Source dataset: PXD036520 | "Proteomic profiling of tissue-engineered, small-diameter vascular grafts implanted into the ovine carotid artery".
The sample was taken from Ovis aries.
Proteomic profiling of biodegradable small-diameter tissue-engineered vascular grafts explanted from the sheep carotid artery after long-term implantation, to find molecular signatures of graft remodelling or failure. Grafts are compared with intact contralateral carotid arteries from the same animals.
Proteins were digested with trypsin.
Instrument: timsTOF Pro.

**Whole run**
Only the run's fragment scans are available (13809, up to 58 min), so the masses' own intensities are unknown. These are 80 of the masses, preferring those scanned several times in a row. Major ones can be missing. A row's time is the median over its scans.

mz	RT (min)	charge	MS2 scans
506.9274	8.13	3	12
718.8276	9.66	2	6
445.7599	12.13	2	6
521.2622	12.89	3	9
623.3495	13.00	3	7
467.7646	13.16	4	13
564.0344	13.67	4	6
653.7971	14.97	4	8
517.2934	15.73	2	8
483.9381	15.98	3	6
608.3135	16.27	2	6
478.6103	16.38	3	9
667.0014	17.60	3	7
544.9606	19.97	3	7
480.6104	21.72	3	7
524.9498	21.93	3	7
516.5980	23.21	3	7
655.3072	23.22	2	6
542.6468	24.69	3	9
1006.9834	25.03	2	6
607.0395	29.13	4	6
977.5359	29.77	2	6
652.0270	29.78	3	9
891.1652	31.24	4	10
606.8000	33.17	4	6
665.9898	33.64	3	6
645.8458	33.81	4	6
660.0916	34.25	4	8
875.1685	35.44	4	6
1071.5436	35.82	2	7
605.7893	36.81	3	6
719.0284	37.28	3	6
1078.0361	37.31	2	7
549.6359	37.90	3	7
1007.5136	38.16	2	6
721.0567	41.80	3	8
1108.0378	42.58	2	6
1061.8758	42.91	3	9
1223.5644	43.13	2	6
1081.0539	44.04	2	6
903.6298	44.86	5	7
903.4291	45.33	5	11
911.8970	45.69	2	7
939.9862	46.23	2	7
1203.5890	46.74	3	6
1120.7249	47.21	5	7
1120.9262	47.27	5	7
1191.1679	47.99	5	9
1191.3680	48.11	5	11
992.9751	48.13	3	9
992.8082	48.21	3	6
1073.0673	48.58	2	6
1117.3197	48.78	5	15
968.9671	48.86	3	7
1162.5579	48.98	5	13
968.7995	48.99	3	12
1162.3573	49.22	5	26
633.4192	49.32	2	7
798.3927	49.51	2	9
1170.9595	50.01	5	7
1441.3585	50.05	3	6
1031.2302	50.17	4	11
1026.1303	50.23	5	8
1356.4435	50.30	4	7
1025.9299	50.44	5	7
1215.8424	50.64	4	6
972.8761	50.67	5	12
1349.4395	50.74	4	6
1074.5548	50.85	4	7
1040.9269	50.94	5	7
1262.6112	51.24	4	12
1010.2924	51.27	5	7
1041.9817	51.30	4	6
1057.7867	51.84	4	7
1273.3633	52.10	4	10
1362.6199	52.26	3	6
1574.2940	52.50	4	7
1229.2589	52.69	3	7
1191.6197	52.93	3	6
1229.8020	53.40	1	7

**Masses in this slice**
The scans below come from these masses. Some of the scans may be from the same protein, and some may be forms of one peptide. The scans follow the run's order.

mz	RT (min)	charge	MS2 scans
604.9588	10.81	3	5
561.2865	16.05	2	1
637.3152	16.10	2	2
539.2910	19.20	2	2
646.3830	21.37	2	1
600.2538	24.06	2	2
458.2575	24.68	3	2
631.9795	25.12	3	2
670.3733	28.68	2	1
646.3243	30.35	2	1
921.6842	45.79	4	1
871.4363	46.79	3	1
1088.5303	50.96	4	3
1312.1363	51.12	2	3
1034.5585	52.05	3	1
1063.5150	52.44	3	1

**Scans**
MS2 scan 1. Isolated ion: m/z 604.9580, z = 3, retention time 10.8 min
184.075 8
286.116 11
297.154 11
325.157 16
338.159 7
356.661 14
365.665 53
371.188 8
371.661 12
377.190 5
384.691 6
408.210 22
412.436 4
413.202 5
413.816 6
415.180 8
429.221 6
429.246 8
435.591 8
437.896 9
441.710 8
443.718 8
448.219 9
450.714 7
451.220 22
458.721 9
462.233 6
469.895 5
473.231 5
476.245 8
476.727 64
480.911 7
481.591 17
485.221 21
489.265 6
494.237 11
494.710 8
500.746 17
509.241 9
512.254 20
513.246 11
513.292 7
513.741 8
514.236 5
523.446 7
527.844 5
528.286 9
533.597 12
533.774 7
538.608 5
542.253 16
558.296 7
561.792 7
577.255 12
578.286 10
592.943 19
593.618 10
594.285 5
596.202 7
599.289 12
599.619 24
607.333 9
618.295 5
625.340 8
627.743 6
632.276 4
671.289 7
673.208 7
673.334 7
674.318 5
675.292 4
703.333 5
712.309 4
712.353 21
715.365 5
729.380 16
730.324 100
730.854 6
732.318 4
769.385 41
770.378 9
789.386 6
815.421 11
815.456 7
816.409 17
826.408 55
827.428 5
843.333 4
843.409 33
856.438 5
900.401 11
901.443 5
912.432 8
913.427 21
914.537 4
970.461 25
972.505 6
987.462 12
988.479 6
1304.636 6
Peptide call: no peptide assigned

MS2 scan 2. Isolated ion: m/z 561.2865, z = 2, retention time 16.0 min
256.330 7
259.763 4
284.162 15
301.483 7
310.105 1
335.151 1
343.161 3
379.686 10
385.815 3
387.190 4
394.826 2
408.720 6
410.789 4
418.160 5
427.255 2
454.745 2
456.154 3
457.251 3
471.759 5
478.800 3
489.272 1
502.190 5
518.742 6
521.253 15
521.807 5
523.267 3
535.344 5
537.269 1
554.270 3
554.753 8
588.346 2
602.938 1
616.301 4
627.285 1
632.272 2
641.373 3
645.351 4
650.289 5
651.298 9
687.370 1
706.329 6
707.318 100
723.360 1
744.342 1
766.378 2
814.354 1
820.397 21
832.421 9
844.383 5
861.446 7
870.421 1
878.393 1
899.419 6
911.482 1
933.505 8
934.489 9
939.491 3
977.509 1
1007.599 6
Peptide call: STIIGESVC[Carbamidomethyl]R
Probability correct: 99%
Source protein: Arginyl-tRNA synthetase 1 (RARS1, A0AC11BUE9)
Peak annotations: 335.15: y2 | 521.25: y4 | 650.29: y5 | 707.32: y6 | 820.40: y7 | 632.27: y5-H2O | 284.16: b3-H2O | 387.19: int. IGES

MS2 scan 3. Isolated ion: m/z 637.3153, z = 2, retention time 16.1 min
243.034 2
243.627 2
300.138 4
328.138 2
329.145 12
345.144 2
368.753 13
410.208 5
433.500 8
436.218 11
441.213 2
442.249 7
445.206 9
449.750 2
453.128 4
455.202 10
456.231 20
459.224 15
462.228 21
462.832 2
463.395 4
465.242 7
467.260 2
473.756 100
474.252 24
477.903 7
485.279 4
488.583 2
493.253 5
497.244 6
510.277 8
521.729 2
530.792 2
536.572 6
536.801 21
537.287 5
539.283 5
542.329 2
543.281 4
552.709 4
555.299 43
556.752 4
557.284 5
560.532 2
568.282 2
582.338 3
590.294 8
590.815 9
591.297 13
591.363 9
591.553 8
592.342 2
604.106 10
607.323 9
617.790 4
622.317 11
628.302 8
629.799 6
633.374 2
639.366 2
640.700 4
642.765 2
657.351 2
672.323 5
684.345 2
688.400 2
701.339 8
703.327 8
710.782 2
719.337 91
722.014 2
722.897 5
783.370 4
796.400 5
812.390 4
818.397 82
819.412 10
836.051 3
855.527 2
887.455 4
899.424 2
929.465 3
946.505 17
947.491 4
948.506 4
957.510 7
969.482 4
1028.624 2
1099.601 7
Peptide call: C[Pyro-carbamidomethyl]AIKVEQSAER
Probability correct: 70%
Not ruled out: something unlisted, probability 30%
Source protein: AP complex subunit beta (JEQ12_007448, A0A6P7D231), if the peptide is right
Peak annotations: 462.23: y4 | 590.29: y5 | 719.34: y6 | 818.40: y7 | 946.51: y8 | 473.76: y8++ | 328.14: b3 | 456.23: b4 | 555.30: b5 | 684.35: b6 | 812.39: b7 | 899.42: b8 | 445.21: y4-NH3 | 701.34: y6-H2O | 929.47: y8-NH3 | 465.24: y8-NH3++ | 537.29: b5-H2O | 441.21: b8-H2O++ | 300.14: a3 | 628.30: precursor-H2O++ | 345.14: int. EQS | 485.28: int. KVEQ

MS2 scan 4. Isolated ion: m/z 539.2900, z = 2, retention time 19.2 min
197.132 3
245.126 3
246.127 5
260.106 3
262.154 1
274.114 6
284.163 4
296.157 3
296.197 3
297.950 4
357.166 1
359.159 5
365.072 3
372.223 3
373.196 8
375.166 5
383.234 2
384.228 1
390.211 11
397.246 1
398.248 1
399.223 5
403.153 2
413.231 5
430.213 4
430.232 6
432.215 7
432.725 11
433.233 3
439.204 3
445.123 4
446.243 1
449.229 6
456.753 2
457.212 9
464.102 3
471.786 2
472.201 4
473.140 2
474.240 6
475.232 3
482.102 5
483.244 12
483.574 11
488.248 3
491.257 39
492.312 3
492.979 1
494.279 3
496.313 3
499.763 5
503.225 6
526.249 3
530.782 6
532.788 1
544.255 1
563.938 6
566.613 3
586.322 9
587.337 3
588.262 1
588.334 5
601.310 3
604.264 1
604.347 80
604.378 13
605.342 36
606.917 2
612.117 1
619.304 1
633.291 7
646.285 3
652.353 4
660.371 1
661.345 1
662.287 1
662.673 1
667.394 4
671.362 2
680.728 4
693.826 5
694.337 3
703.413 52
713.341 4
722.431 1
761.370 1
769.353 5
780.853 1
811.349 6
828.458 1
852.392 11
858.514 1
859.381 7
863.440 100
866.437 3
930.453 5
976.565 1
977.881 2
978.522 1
Peptide call: TLC[Carbamidomethyl]VLTGASR
Probability correct: 99%
Source protein: Sepiapterin reductase (SPR, A0AC11B7K8)
Peak annotations: 262.15: y2 | 390.21: y4 | 491.26: y5 | 604.35: y6 | 703.41: y7 | 863.44: y8 | 432.22: y8++ | 375.17: b3 | 474.24: b4 | 245.13: y2-NH3 | 586.32: y6-H2O | 197.13: b2-H2O | 357.17: b3-H2O | 446.24: a4 | 530.78: precursor-NH3++ | 260.11: int. C[Carbamidomethyl]V

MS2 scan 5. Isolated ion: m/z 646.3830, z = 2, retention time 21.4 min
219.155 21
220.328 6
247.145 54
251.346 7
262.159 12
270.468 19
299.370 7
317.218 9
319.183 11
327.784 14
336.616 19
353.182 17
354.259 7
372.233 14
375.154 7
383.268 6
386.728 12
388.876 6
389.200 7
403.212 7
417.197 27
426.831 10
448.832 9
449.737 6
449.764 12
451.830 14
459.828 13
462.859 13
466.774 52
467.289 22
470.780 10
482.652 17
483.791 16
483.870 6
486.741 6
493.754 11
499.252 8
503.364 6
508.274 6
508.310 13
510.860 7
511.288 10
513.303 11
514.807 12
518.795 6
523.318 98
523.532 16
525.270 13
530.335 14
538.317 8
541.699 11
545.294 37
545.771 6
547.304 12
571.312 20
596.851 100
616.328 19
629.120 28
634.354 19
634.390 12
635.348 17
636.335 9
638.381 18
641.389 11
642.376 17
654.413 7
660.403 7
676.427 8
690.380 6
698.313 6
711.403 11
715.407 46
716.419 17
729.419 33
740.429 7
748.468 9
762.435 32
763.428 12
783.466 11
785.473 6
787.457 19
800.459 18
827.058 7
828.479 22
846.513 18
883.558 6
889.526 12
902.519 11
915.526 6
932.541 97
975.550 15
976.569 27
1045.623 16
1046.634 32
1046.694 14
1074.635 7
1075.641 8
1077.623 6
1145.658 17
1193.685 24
Peptide call: VFLGLKSTEVAK
Probability correct: 99%
Source protein: Uncharacterized protein (JEQ12_002032, A0A6P3TK65)
Peak annotations: 317.22: y3 | 547.30: y5 | 762.44: y7 | 932.54: y9 | 466.77: y9++ | 1045.62: y10 | 523.32: y10++ | 596.85: y11++ | 247.15: b2 | 530.34: b5 | 846.51: b8 | 975.55: b9 | 1145.66: b11 | 616.33: y6-H2O | 514.81: y10-NH3++ | 417.20: int. STEV

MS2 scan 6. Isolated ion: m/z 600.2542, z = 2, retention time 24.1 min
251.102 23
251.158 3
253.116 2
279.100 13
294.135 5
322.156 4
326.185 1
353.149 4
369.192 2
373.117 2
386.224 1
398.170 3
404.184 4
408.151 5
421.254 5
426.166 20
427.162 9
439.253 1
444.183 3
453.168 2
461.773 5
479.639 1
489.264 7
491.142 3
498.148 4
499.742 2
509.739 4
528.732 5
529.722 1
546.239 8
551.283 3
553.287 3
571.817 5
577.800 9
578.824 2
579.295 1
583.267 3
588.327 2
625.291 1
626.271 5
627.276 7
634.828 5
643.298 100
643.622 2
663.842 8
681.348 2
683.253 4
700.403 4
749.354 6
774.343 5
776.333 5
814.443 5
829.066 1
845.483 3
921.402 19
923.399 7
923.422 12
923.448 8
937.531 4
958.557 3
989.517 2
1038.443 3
Peptide call: DYFMPC[Carbamidomethyl]PNR
Probability correct: 99%
Source protein: Hemopexin (HPX, A0AC11BH07)
Peak annotations: 546.24: y4 | 643.30: y5 | 322.16: y5++ | 774.34: y6 | 921.40: y7 | 279.10: b2 | 426.17: b3 | 369.19: y3-NH3 | 626.27: y5-NH3 | 408.15: b3-H2O | 251.10: a2 | 398.17: a3

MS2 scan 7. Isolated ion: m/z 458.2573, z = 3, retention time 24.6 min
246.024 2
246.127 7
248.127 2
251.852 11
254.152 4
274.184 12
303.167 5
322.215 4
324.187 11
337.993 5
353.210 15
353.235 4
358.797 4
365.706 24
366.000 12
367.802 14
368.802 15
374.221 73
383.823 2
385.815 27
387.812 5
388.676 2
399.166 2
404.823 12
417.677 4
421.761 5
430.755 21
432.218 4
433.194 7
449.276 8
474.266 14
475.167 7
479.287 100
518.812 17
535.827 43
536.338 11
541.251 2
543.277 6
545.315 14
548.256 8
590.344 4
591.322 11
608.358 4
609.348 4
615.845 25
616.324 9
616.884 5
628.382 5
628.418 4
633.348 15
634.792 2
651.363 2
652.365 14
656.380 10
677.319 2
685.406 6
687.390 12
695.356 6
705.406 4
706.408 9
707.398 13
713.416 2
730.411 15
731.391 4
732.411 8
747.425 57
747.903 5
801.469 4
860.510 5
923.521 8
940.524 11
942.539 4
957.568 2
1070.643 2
Peptide call: AAC[Carbamidomethyl]LPLPGYRVR
Probability correct: 99%
Source protein: Uncharacterized protein (JEQ12_002032, A0A6P3TK65)
Peak annotations: 274.18: y2 | 747.43: y6 | 374.22: y6++ | 860.51: y7 | 430.76: y7++ | 957.57: y8 | 479.29: y8++ | 1070.64: y9 | 535.83: y9++ | 615.85: y10++ | 651.36: y11++ | 633.35: y5-NH3 | 730.41: y6-NH3 | 365.71: y6-NH3++ | 940.52: y8-NH3 | 591.32: b11-NH3++

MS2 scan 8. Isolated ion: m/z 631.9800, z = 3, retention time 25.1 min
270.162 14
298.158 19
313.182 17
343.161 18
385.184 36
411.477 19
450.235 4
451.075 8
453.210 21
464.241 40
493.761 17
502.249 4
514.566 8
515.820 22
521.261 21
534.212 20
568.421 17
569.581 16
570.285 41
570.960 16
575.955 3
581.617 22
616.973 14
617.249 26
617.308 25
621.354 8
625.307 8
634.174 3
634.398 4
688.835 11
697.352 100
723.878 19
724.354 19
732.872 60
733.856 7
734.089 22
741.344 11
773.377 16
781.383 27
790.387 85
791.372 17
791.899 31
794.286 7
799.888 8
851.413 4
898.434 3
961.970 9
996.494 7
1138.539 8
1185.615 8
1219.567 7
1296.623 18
Peptide call: WKDAPSPVDAAFRYDR
Probability correct: 90%
Source protein: Hemopexin (HPX, A0AC11BH07)
Peak annotations: 453.21: y3 | 1296.62: y11 | 697.35: y12++ | 732.87: y13++ | 790.39: y14++ | 996.49: b9 | 1138.54: b11 | 688.84: y12-NH3++ | 723.88: y13-H2O++ | 724.35: y13-NH3++ | 781.38: y14-H2O++ | 298.16: b2-NH3 | 851.41: b15-H2O++

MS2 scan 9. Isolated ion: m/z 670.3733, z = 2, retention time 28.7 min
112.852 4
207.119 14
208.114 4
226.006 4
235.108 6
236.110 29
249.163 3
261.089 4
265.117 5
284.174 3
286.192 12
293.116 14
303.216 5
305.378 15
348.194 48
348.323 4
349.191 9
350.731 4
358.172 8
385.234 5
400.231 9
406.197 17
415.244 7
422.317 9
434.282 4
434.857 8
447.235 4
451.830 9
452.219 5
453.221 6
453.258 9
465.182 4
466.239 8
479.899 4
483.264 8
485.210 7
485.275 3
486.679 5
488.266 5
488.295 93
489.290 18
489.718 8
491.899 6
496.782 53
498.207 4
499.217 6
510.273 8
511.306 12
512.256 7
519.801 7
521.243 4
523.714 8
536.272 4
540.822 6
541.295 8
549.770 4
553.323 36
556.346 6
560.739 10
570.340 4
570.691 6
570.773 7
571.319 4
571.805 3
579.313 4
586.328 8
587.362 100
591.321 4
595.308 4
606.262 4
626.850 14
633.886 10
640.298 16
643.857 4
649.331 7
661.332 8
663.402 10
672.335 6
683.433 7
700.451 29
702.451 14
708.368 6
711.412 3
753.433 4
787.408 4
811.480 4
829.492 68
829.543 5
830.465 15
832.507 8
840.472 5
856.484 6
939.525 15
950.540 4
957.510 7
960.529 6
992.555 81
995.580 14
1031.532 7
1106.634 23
Peptide call: SFLYEIVANKR
Probability correct: 99%
Source protein: Deoxynucleoside triphosphate triphosphohydrolase SAMHD1 (JEQ12_004615, A0A6P3TYP9)
Peak annotations: 303.22: y2 | 488.30: y4 | 587.36: y5 | 700.45: y6 | 350.73: y6++ | 829.49: y7 | 415.24: y7++ | 992.56: y8 | 496.78: y8++ | 553.32: y9++ | 626.85: y10++ | 235.11: b2 | 348.19: b3 | 640.30: b5 | 286.19: y2-NH3 | 400.23: y3-NH3 | 570.34: y5-NH3 | 683.43: y6-NH3 | 811.48: y7-H2O | 488.27: y8-NH3++ | 265.12: int. YE-CO | 293.12: int. YE | 406.20: int. LYE

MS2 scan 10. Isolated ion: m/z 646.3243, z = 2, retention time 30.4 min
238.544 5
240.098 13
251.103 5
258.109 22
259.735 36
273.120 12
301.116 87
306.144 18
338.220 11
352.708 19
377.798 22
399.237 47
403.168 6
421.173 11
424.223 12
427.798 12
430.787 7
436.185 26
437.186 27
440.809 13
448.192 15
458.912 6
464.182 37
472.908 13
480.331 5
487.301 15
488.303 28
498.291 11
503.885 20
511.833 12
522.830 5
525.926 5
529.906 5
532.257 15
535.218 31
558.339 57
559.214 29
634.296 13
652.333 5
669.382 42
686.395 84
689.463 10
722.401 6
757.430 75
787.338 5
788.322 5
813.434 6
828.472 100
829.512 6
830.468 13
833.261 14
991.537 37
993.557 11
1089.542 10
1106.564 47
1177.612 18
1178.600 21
Peptide call: [Carbamyl]-AADYAAQAAQLR
Probability correct: 90%
Source protein: Heme binding protein 1 (HEBP1, A0AC11D1Y8)
Peak annotations: 487.30: y4 | 558.34: y5 | 686.40: y6 | 757.43: y7 | 828.47: y8 | 991.54: y9 | 1106.56: y10 | 1177.61: y11 | 301.12: b3 | 464.18: b4 | 535.22: b5 | 399.24: y3-NH3 | 1089.54: y10-NH3 | 787.34: b8-H2O | 788.32: b8-NH3 | 273.12: a3 | 436.19: a4 | 306.14: int. YAA | 421.17: int. ADYA

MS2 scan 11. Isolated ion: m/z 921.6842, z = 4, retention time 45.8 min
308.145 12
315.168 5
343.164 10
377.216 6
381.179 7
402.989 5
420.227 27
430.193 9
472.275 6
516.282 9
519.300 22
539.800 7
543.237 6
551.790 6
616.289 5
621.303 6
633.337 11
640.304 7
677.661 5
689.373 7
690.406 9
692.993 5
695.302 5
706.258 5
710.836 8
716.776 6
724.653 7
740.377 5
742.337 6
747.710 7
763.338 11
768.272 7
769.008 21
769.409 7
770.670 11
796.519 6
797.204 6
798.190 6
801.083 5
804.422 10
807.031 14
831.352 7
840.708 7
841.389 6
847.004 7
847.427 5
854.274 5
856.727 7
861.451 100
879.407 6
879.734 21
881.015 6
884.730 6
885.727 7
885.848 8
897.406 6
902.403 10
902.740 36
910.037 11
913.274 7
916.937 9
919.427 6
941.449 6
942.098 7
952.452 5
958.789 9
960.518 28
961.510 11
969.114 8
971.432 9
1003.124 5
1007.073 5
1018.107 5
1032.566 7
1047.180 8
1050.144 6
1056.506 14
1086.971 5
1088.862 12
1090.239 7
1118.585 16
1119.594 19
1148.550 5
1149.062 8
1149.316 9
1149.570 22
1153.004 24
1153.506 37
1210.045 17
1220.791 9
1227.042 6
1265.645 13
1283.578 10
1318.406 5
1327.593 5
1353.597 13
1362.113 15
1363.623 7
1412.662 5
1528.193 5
Peptide call: ALENDPDC[Carbamidomethyl]RHVIPMDPN[Deamidated]TNDLFSAVGDGIVLC[Carbamidomethyl]K
Probability correct: 45%
Not ruled out: ALENDPDC[Carbamidomethyl]RHVIPMDPNTN[Deamidated]DLFSAVGDGIVLC[Carbamidomethyl]K, probability 30%; ALENDPDC[Carbamidomethyl]RHVIPMDPNTNDLFSAVGDGIVLC[Carbamidomethyl]K via the M+1 peak, probability 5%; something unlisted, probability 20%
Source protein: Uncharacterized protein (JEQ12_002032, A0A6P3TK65), if the peptide is right
Peak annotations, assuming the first: 420.23: y3 | 519.30: y4 | 804.42: y7 | 861.45: y8 | 960.52: y9 | 516.28: y10++ | 1118.59: y11 | 1265.65: y12 | 633.34: y12++ | 543.24: b5 | 640.30: b6 | 710.84: b12++ | 1153.51: b20++ | 1210.05: b21++ | 807.03: b21+++ | 1283.58: b22++ | 1018.11: b28+++ | 952.45: y18-NH3++ | 1086.97: b19-H2O++ | 1353.60: b24-H2O++ | 315.17: int. SAVG | 343.16: int. NDL | 1119.59: y11 iso1

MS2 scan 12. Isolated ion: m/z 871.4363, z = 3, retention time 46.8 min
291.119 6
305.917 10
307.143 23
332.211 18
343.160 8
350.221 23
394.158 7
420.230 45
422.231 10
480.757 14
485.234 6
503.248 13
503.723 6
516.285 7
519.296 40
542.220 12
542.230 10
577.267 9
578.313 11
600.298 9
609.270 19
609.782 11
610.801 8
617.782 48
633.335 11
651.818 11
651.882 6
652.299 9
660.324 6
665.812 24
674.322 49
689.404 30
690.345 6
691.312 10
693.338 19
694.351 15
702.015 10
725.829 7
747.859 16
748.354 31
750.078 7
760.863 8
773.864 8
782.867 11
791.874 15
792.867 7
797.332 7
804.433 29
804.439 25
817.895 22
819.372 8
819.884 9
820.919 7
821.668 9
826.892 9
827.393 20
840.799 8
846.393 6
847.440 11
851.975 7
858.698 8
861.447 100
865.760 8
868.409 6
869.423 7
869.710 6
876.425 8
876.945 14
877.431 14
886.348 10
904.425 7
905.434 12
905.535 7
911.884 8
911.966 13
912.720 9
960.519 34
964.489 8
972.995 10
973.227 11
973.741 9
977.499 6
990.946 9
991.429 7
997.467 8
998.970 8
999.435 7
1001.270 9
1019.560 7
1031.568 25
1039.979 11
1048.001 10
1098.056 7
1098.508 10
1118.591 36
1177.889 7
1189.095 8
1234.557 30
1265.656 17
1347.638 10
Peptide call: HVIPMDPNTNDLFSAVGDGIVLC[Carbamidomethyl]K
Probability correct: 99%
Source protein: Uncharacterized protein (JEQ12_002032, A0A6P3TK65)
Peak annotations: 307.14: y2 | 420.23: y3 | 519.30: y4 | 689.40: y6 | 804.43: y7 | 861.45: y8 | 960.52: y9 | 480.76: y9++ | 1031.57: y10 | 516.29: y10++ | 1118.59: y11 | 1265.66: y12 | 633.34: y12++ | 911.97: y17++ | 350.22: b3 | 578.31: b5 | 693.34: b6 | 904.43: b8 | 503.25: b9++ | 1234.56: b11 | 617.78: b11++ | 1347.64: b12 | 674.32: b12++ | 747.86: b13++ | 826.89: b15++ | 876.43: b16++ | 990.95: b19++ | 422.23: y8-H2O++ | 332.21: b3-H2O | 609.27: b11-NH3++ | 665.81: b12-NH3++ | 782.87: b14-NH3++ | 817.90: b15-H2O++ | 865.76: precursor-NH3+++ | 343.16: int. NDL | 542.22: int. PNTND

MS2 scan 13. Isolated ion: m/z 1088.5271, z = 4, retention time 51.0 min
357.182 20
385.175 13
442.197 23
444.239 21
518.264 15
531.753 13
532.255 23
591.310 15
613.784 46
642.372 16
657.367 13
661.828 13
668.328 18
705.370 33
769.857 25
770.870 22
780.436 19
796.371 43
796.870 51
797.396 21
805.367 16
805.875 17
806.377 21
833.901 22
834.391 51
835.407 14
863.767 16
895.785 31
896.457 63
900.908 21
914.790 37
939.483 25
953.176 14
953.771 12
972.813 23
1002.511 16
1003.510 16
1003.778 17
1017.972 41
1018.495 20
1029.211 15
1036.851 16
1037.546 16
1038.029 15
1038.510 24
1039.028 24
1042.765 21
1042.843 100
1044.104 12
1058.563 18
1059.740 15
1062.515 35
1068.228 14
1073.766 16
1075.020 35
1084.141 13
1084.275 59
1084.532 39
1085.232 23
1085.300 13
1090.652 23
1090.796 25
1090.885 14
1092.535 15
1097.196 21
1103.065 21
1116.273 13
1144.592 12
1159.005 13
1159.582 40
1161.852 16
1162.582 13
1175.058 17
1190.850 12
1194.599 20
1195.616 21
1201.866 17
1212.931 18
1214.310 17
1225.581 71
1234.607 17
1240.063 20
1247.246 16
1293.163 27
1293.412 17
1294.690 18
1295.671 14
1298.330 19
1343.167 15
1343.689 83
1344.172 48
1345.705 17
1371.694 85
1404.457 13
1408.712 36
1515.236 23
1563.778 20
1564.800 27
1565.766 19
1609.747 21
Peptide call: KSDLFQDDLYPDTAGPEAALEAEEWFEGRDADPLLVSLK
Probability correct: 90%
Source protein: Coronin 1C (CORO1C, A0AC11B4K7)
Peak annotations: 642.37: y12++ | 780.44: y14++ | 1002.51: y17++ | 1038.03: y18++ | 1194.60: y21++ | 1343.17: y24++ | 895.79: y24+++ | 1371.69: y25++ | 914.79: y25+++ | 1515.24: y28++ | 1563.78: y29++ | 1042.84: y29+++ | 1097.20: y30+++ | 444.24: b4 | 591.31: b5 | 834.39: b7 | 1062.52: b9 | 531.75: b9++ | 1225.58: b10 | 661.83: b11++ | 769.86: b13++ | 1609.75: b14 | 805.37: b14++ | 1017.97: b19++ | 796.37: b14-H2O++ | 796.87: b14-NH3++ | 1084.28: precursor-NH3++++ | 385.18: int. PDTA | 442.20: int. PDTAG | 805.88: b14++ iso1 | 806.38: b14++ iso2 | 1084.53: precursor-NH3++++ iso1

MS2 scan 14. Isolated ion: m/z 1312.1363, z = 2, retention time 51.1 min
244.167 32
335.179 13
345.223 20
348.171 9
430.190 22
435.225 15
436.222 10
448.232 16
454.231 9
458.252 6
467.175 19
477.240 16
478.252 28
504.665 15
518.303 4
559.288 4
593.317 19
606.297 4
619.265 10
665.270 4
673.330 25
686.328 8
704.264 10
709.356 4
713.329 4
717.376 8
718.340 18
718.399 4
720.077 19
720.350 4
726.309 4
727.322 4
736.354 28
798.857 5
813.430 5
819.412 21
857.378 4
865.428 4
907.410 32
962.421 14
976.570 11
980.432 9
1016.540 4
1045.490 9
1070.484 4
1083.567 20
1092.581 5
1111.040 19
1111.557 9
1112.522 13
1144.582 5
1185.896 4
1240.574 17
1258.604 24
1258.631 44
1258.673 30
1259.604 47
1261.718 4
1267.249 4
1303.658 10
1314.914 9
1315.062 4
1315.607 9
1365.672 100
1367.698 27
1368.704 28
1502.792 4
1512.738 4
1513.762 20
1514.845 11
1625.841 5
Peptide call: GIYTSDVFDLFPGTYQTLEMTPK
Probability correct: 90%
Source protein: Ceruloplasmin (CP, Q9XT27)
Peak annotations: 244.17: y2 | 819.41: y7 | 1365.67: y12 | 1512.74: y13 | 1625.84: y14 | 813.43: y14++ | 435.23: b4 | 736.35: b7 | 1258.60: b11 | 458.25: y4-H2O | 619.27: b6-H2O | 718.34: b7-H2O | 980.43: b9-H2O | 1240.57: b11-H2O

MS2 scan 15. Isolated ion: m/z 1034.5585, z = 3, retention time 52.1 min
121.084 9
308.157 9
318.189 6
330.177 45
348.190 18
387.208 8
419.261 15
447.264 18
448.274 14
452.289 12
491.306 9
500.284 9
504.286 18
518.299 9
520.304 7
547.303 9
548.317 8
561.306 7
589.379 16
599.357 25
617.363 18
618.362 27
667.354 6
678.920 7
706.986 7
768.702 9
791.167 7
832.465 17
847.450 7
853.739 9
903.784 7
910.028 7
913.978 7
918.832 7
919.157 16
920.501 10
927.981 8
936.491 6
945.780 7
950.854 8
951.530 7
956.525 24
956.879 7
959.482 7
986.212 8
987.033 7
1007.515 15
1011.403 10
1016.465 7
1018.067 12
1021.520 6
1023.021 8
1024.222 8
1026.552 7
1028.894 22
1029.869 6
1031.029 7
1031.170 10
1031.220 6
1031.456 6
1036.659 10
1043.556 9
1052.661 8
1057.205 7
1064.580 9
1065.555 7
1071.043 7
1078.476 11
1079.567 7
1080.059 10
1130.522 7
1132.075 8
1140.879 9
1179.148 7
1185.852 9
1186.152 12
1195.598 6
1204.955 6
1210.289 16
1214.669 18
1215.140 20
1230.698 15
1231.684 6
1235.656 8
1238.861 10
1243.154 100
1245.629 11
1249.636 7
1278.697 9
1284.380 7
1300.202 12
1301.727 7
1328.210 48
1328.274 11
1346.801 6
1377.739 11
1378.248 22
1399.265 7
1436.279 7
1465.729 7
Peptide call: FSLVGIGGQDLNEGNRTLTLALVWQLMR
Probability correct: 90%
Source protein: Uncharacterized protein (JEQ12_002032, A0A6P3TK65)
Peak annotations: 547.30: y4 | 832.47: y6 | 1230.70: y10 | 1064.58: y18++ | 1186.15: y20++ | 1243.15: y22++ | 1328.21: y24++ | 1377.74: y25++ | 918.83: y25+++ | 956.53: y26+++ | 348.19: b3 | 447.26: b4 | 504.29: b5 | 617.36: b6 | 936.49: b18++ | 1043.56: b20++ | 500.28: y8-NH3++ | 330.18: b3-H2O | 599.36: b6-H2O | 927.98: b18-NH3++ | 1028.89: precursor-NH3+++ | 1378.25: y25++ iso1

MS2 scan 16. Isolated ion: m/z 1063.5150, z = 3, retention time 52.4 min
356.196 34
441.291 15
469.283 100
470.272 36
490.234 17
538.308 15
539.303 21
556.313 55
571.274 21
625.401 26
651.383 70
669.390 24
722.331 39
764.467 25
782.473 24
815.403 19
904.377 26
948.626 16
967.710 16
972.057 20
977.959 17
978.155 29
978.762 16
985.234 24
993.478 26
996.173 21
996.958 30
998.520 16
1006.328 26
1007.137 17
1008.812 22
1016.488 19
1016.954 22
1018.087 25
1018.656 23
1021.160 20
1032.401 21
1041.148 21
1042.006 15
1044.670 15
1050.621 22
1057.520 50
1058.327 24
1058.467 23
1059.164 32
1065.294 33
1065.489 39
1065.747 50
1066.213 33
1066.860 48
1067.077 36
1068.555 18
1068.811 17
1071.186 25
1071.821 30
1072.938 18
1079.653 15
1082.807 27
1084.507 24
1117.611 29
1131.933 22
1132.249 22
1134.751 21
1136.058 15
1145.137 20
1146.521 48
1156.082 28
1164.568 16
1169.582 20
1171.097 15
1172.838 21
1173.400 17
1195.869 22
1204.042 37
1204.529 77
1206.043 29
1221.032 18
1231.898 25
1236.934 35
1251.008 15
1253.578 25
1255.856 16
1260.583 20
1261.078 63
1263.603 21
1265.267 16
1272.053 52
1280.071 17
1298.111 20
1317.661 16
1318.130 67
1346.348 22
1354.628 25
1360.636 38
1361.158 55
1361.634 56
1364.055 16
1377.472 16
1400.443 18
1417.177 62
Peptide call: AGGAVLSILDEMENVFVWEHLQSSEGQSR
Probability correct: 90%
Source protein: Mannose receptor C-type 2 (MRC2, A0AC11D8H2)
Peak annotations: 722.33: y12++ | 1016.49: y17++ | 1146.52: y19++ | 1204.04: y20++ | 1260.58: y21++ | 1360.64: y23++ | 1417.18: y24++ | 356.20: b5 | 469.28: b6 | 556.31: b7 | 669.39: b8 | 782.47: b9 | 1156.08: b21++ | 1263.60: b23++ | 538.31: b7-H2O | 651.38: b8-H2O | 764.47: b9-H2O | 1298.11: b24-H2O++ | 1057.52: precursor-H2O+++ | 490.23: int. ENVF

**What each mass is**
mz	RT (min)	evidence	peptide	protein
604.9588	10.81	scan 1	unknown	-
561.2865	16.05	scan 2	STIIGESVC[Carbamidomethyl]R	RARS1
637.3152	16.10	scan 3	C[Pyro-carbamidomethyl]AIKVEQSAER (uncertain)	AP complex subunit beta (A0A6P7D231), if the peptide is right
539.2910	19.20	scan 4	TLC[Carbamidomethyl]VLTGASR	SPR
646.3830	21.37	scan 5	VFLGLKSTEVAK	Uncharacterized protein (A0A6P3TK65)
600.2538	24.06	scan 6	DYFMPC[Carbamidomethyl]PNR	HPX
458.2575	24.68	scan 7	AAC[Carbamidomethyl]LPLPGYRVR	Uncharacterized protein (A0A6P3TK65)
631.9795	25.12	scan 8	WKDAPSPVDAAFRYDR	HPX
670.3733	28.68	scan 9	SFLYEIVANKR	Deoxynucleoside triphosphate triphosphohydrolase SAMHD1 (A0A6P3TYP9)
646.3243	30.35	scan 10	[Carbamyl]-AADYAAQAAQLR	HEBP1
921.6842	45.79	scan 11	ALENDPDC[Carbamidomethyl]RHVIPMDPN[Deamidated]TNDLFSAVGDGIVLC[Carbamidomethyl]K (only a guess)	Uncharacterized protein (A0A6P3TK65), if the peptide is right
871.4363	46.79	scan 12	HVIPMDPNTNDLFSAVGDGIVLC[Carbamidomethyl]K	Uncharacterized protein (A0A6P3TK65)
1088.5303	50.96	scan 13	KSDLFQDDLYPDTAGPEAALEAEEWFEGRDADPLLVSLK	CORO1C
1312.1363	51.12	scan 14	GIYTSDVFDLFPGTYQTLEMTPK	CP
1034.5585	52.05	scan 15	FSLVGIGGQDLNEGNRTLTLALVWQLMR	Uncharacterized protein (A0A6P3TK65)
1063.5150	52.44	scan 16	AGGAVLSILDEMENVFVWEHLQSSEGQSR	MRC2

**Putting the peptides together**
- Scans 5, 7, 12 and 15: 4 peptides of Uncharacterized protein (JEQ12_002032, A0A6P3TK65). These scans cover residues 40-51, 77-88, 142-165 and 473-500 of its 627 residues. Scan 11 may belong here too.
- Scans 6 and 8: 2 peptides of Hemopexin (HPX, A0AC11BH07). These scans cover residues 92-107 and 227-235 of its 459 residues.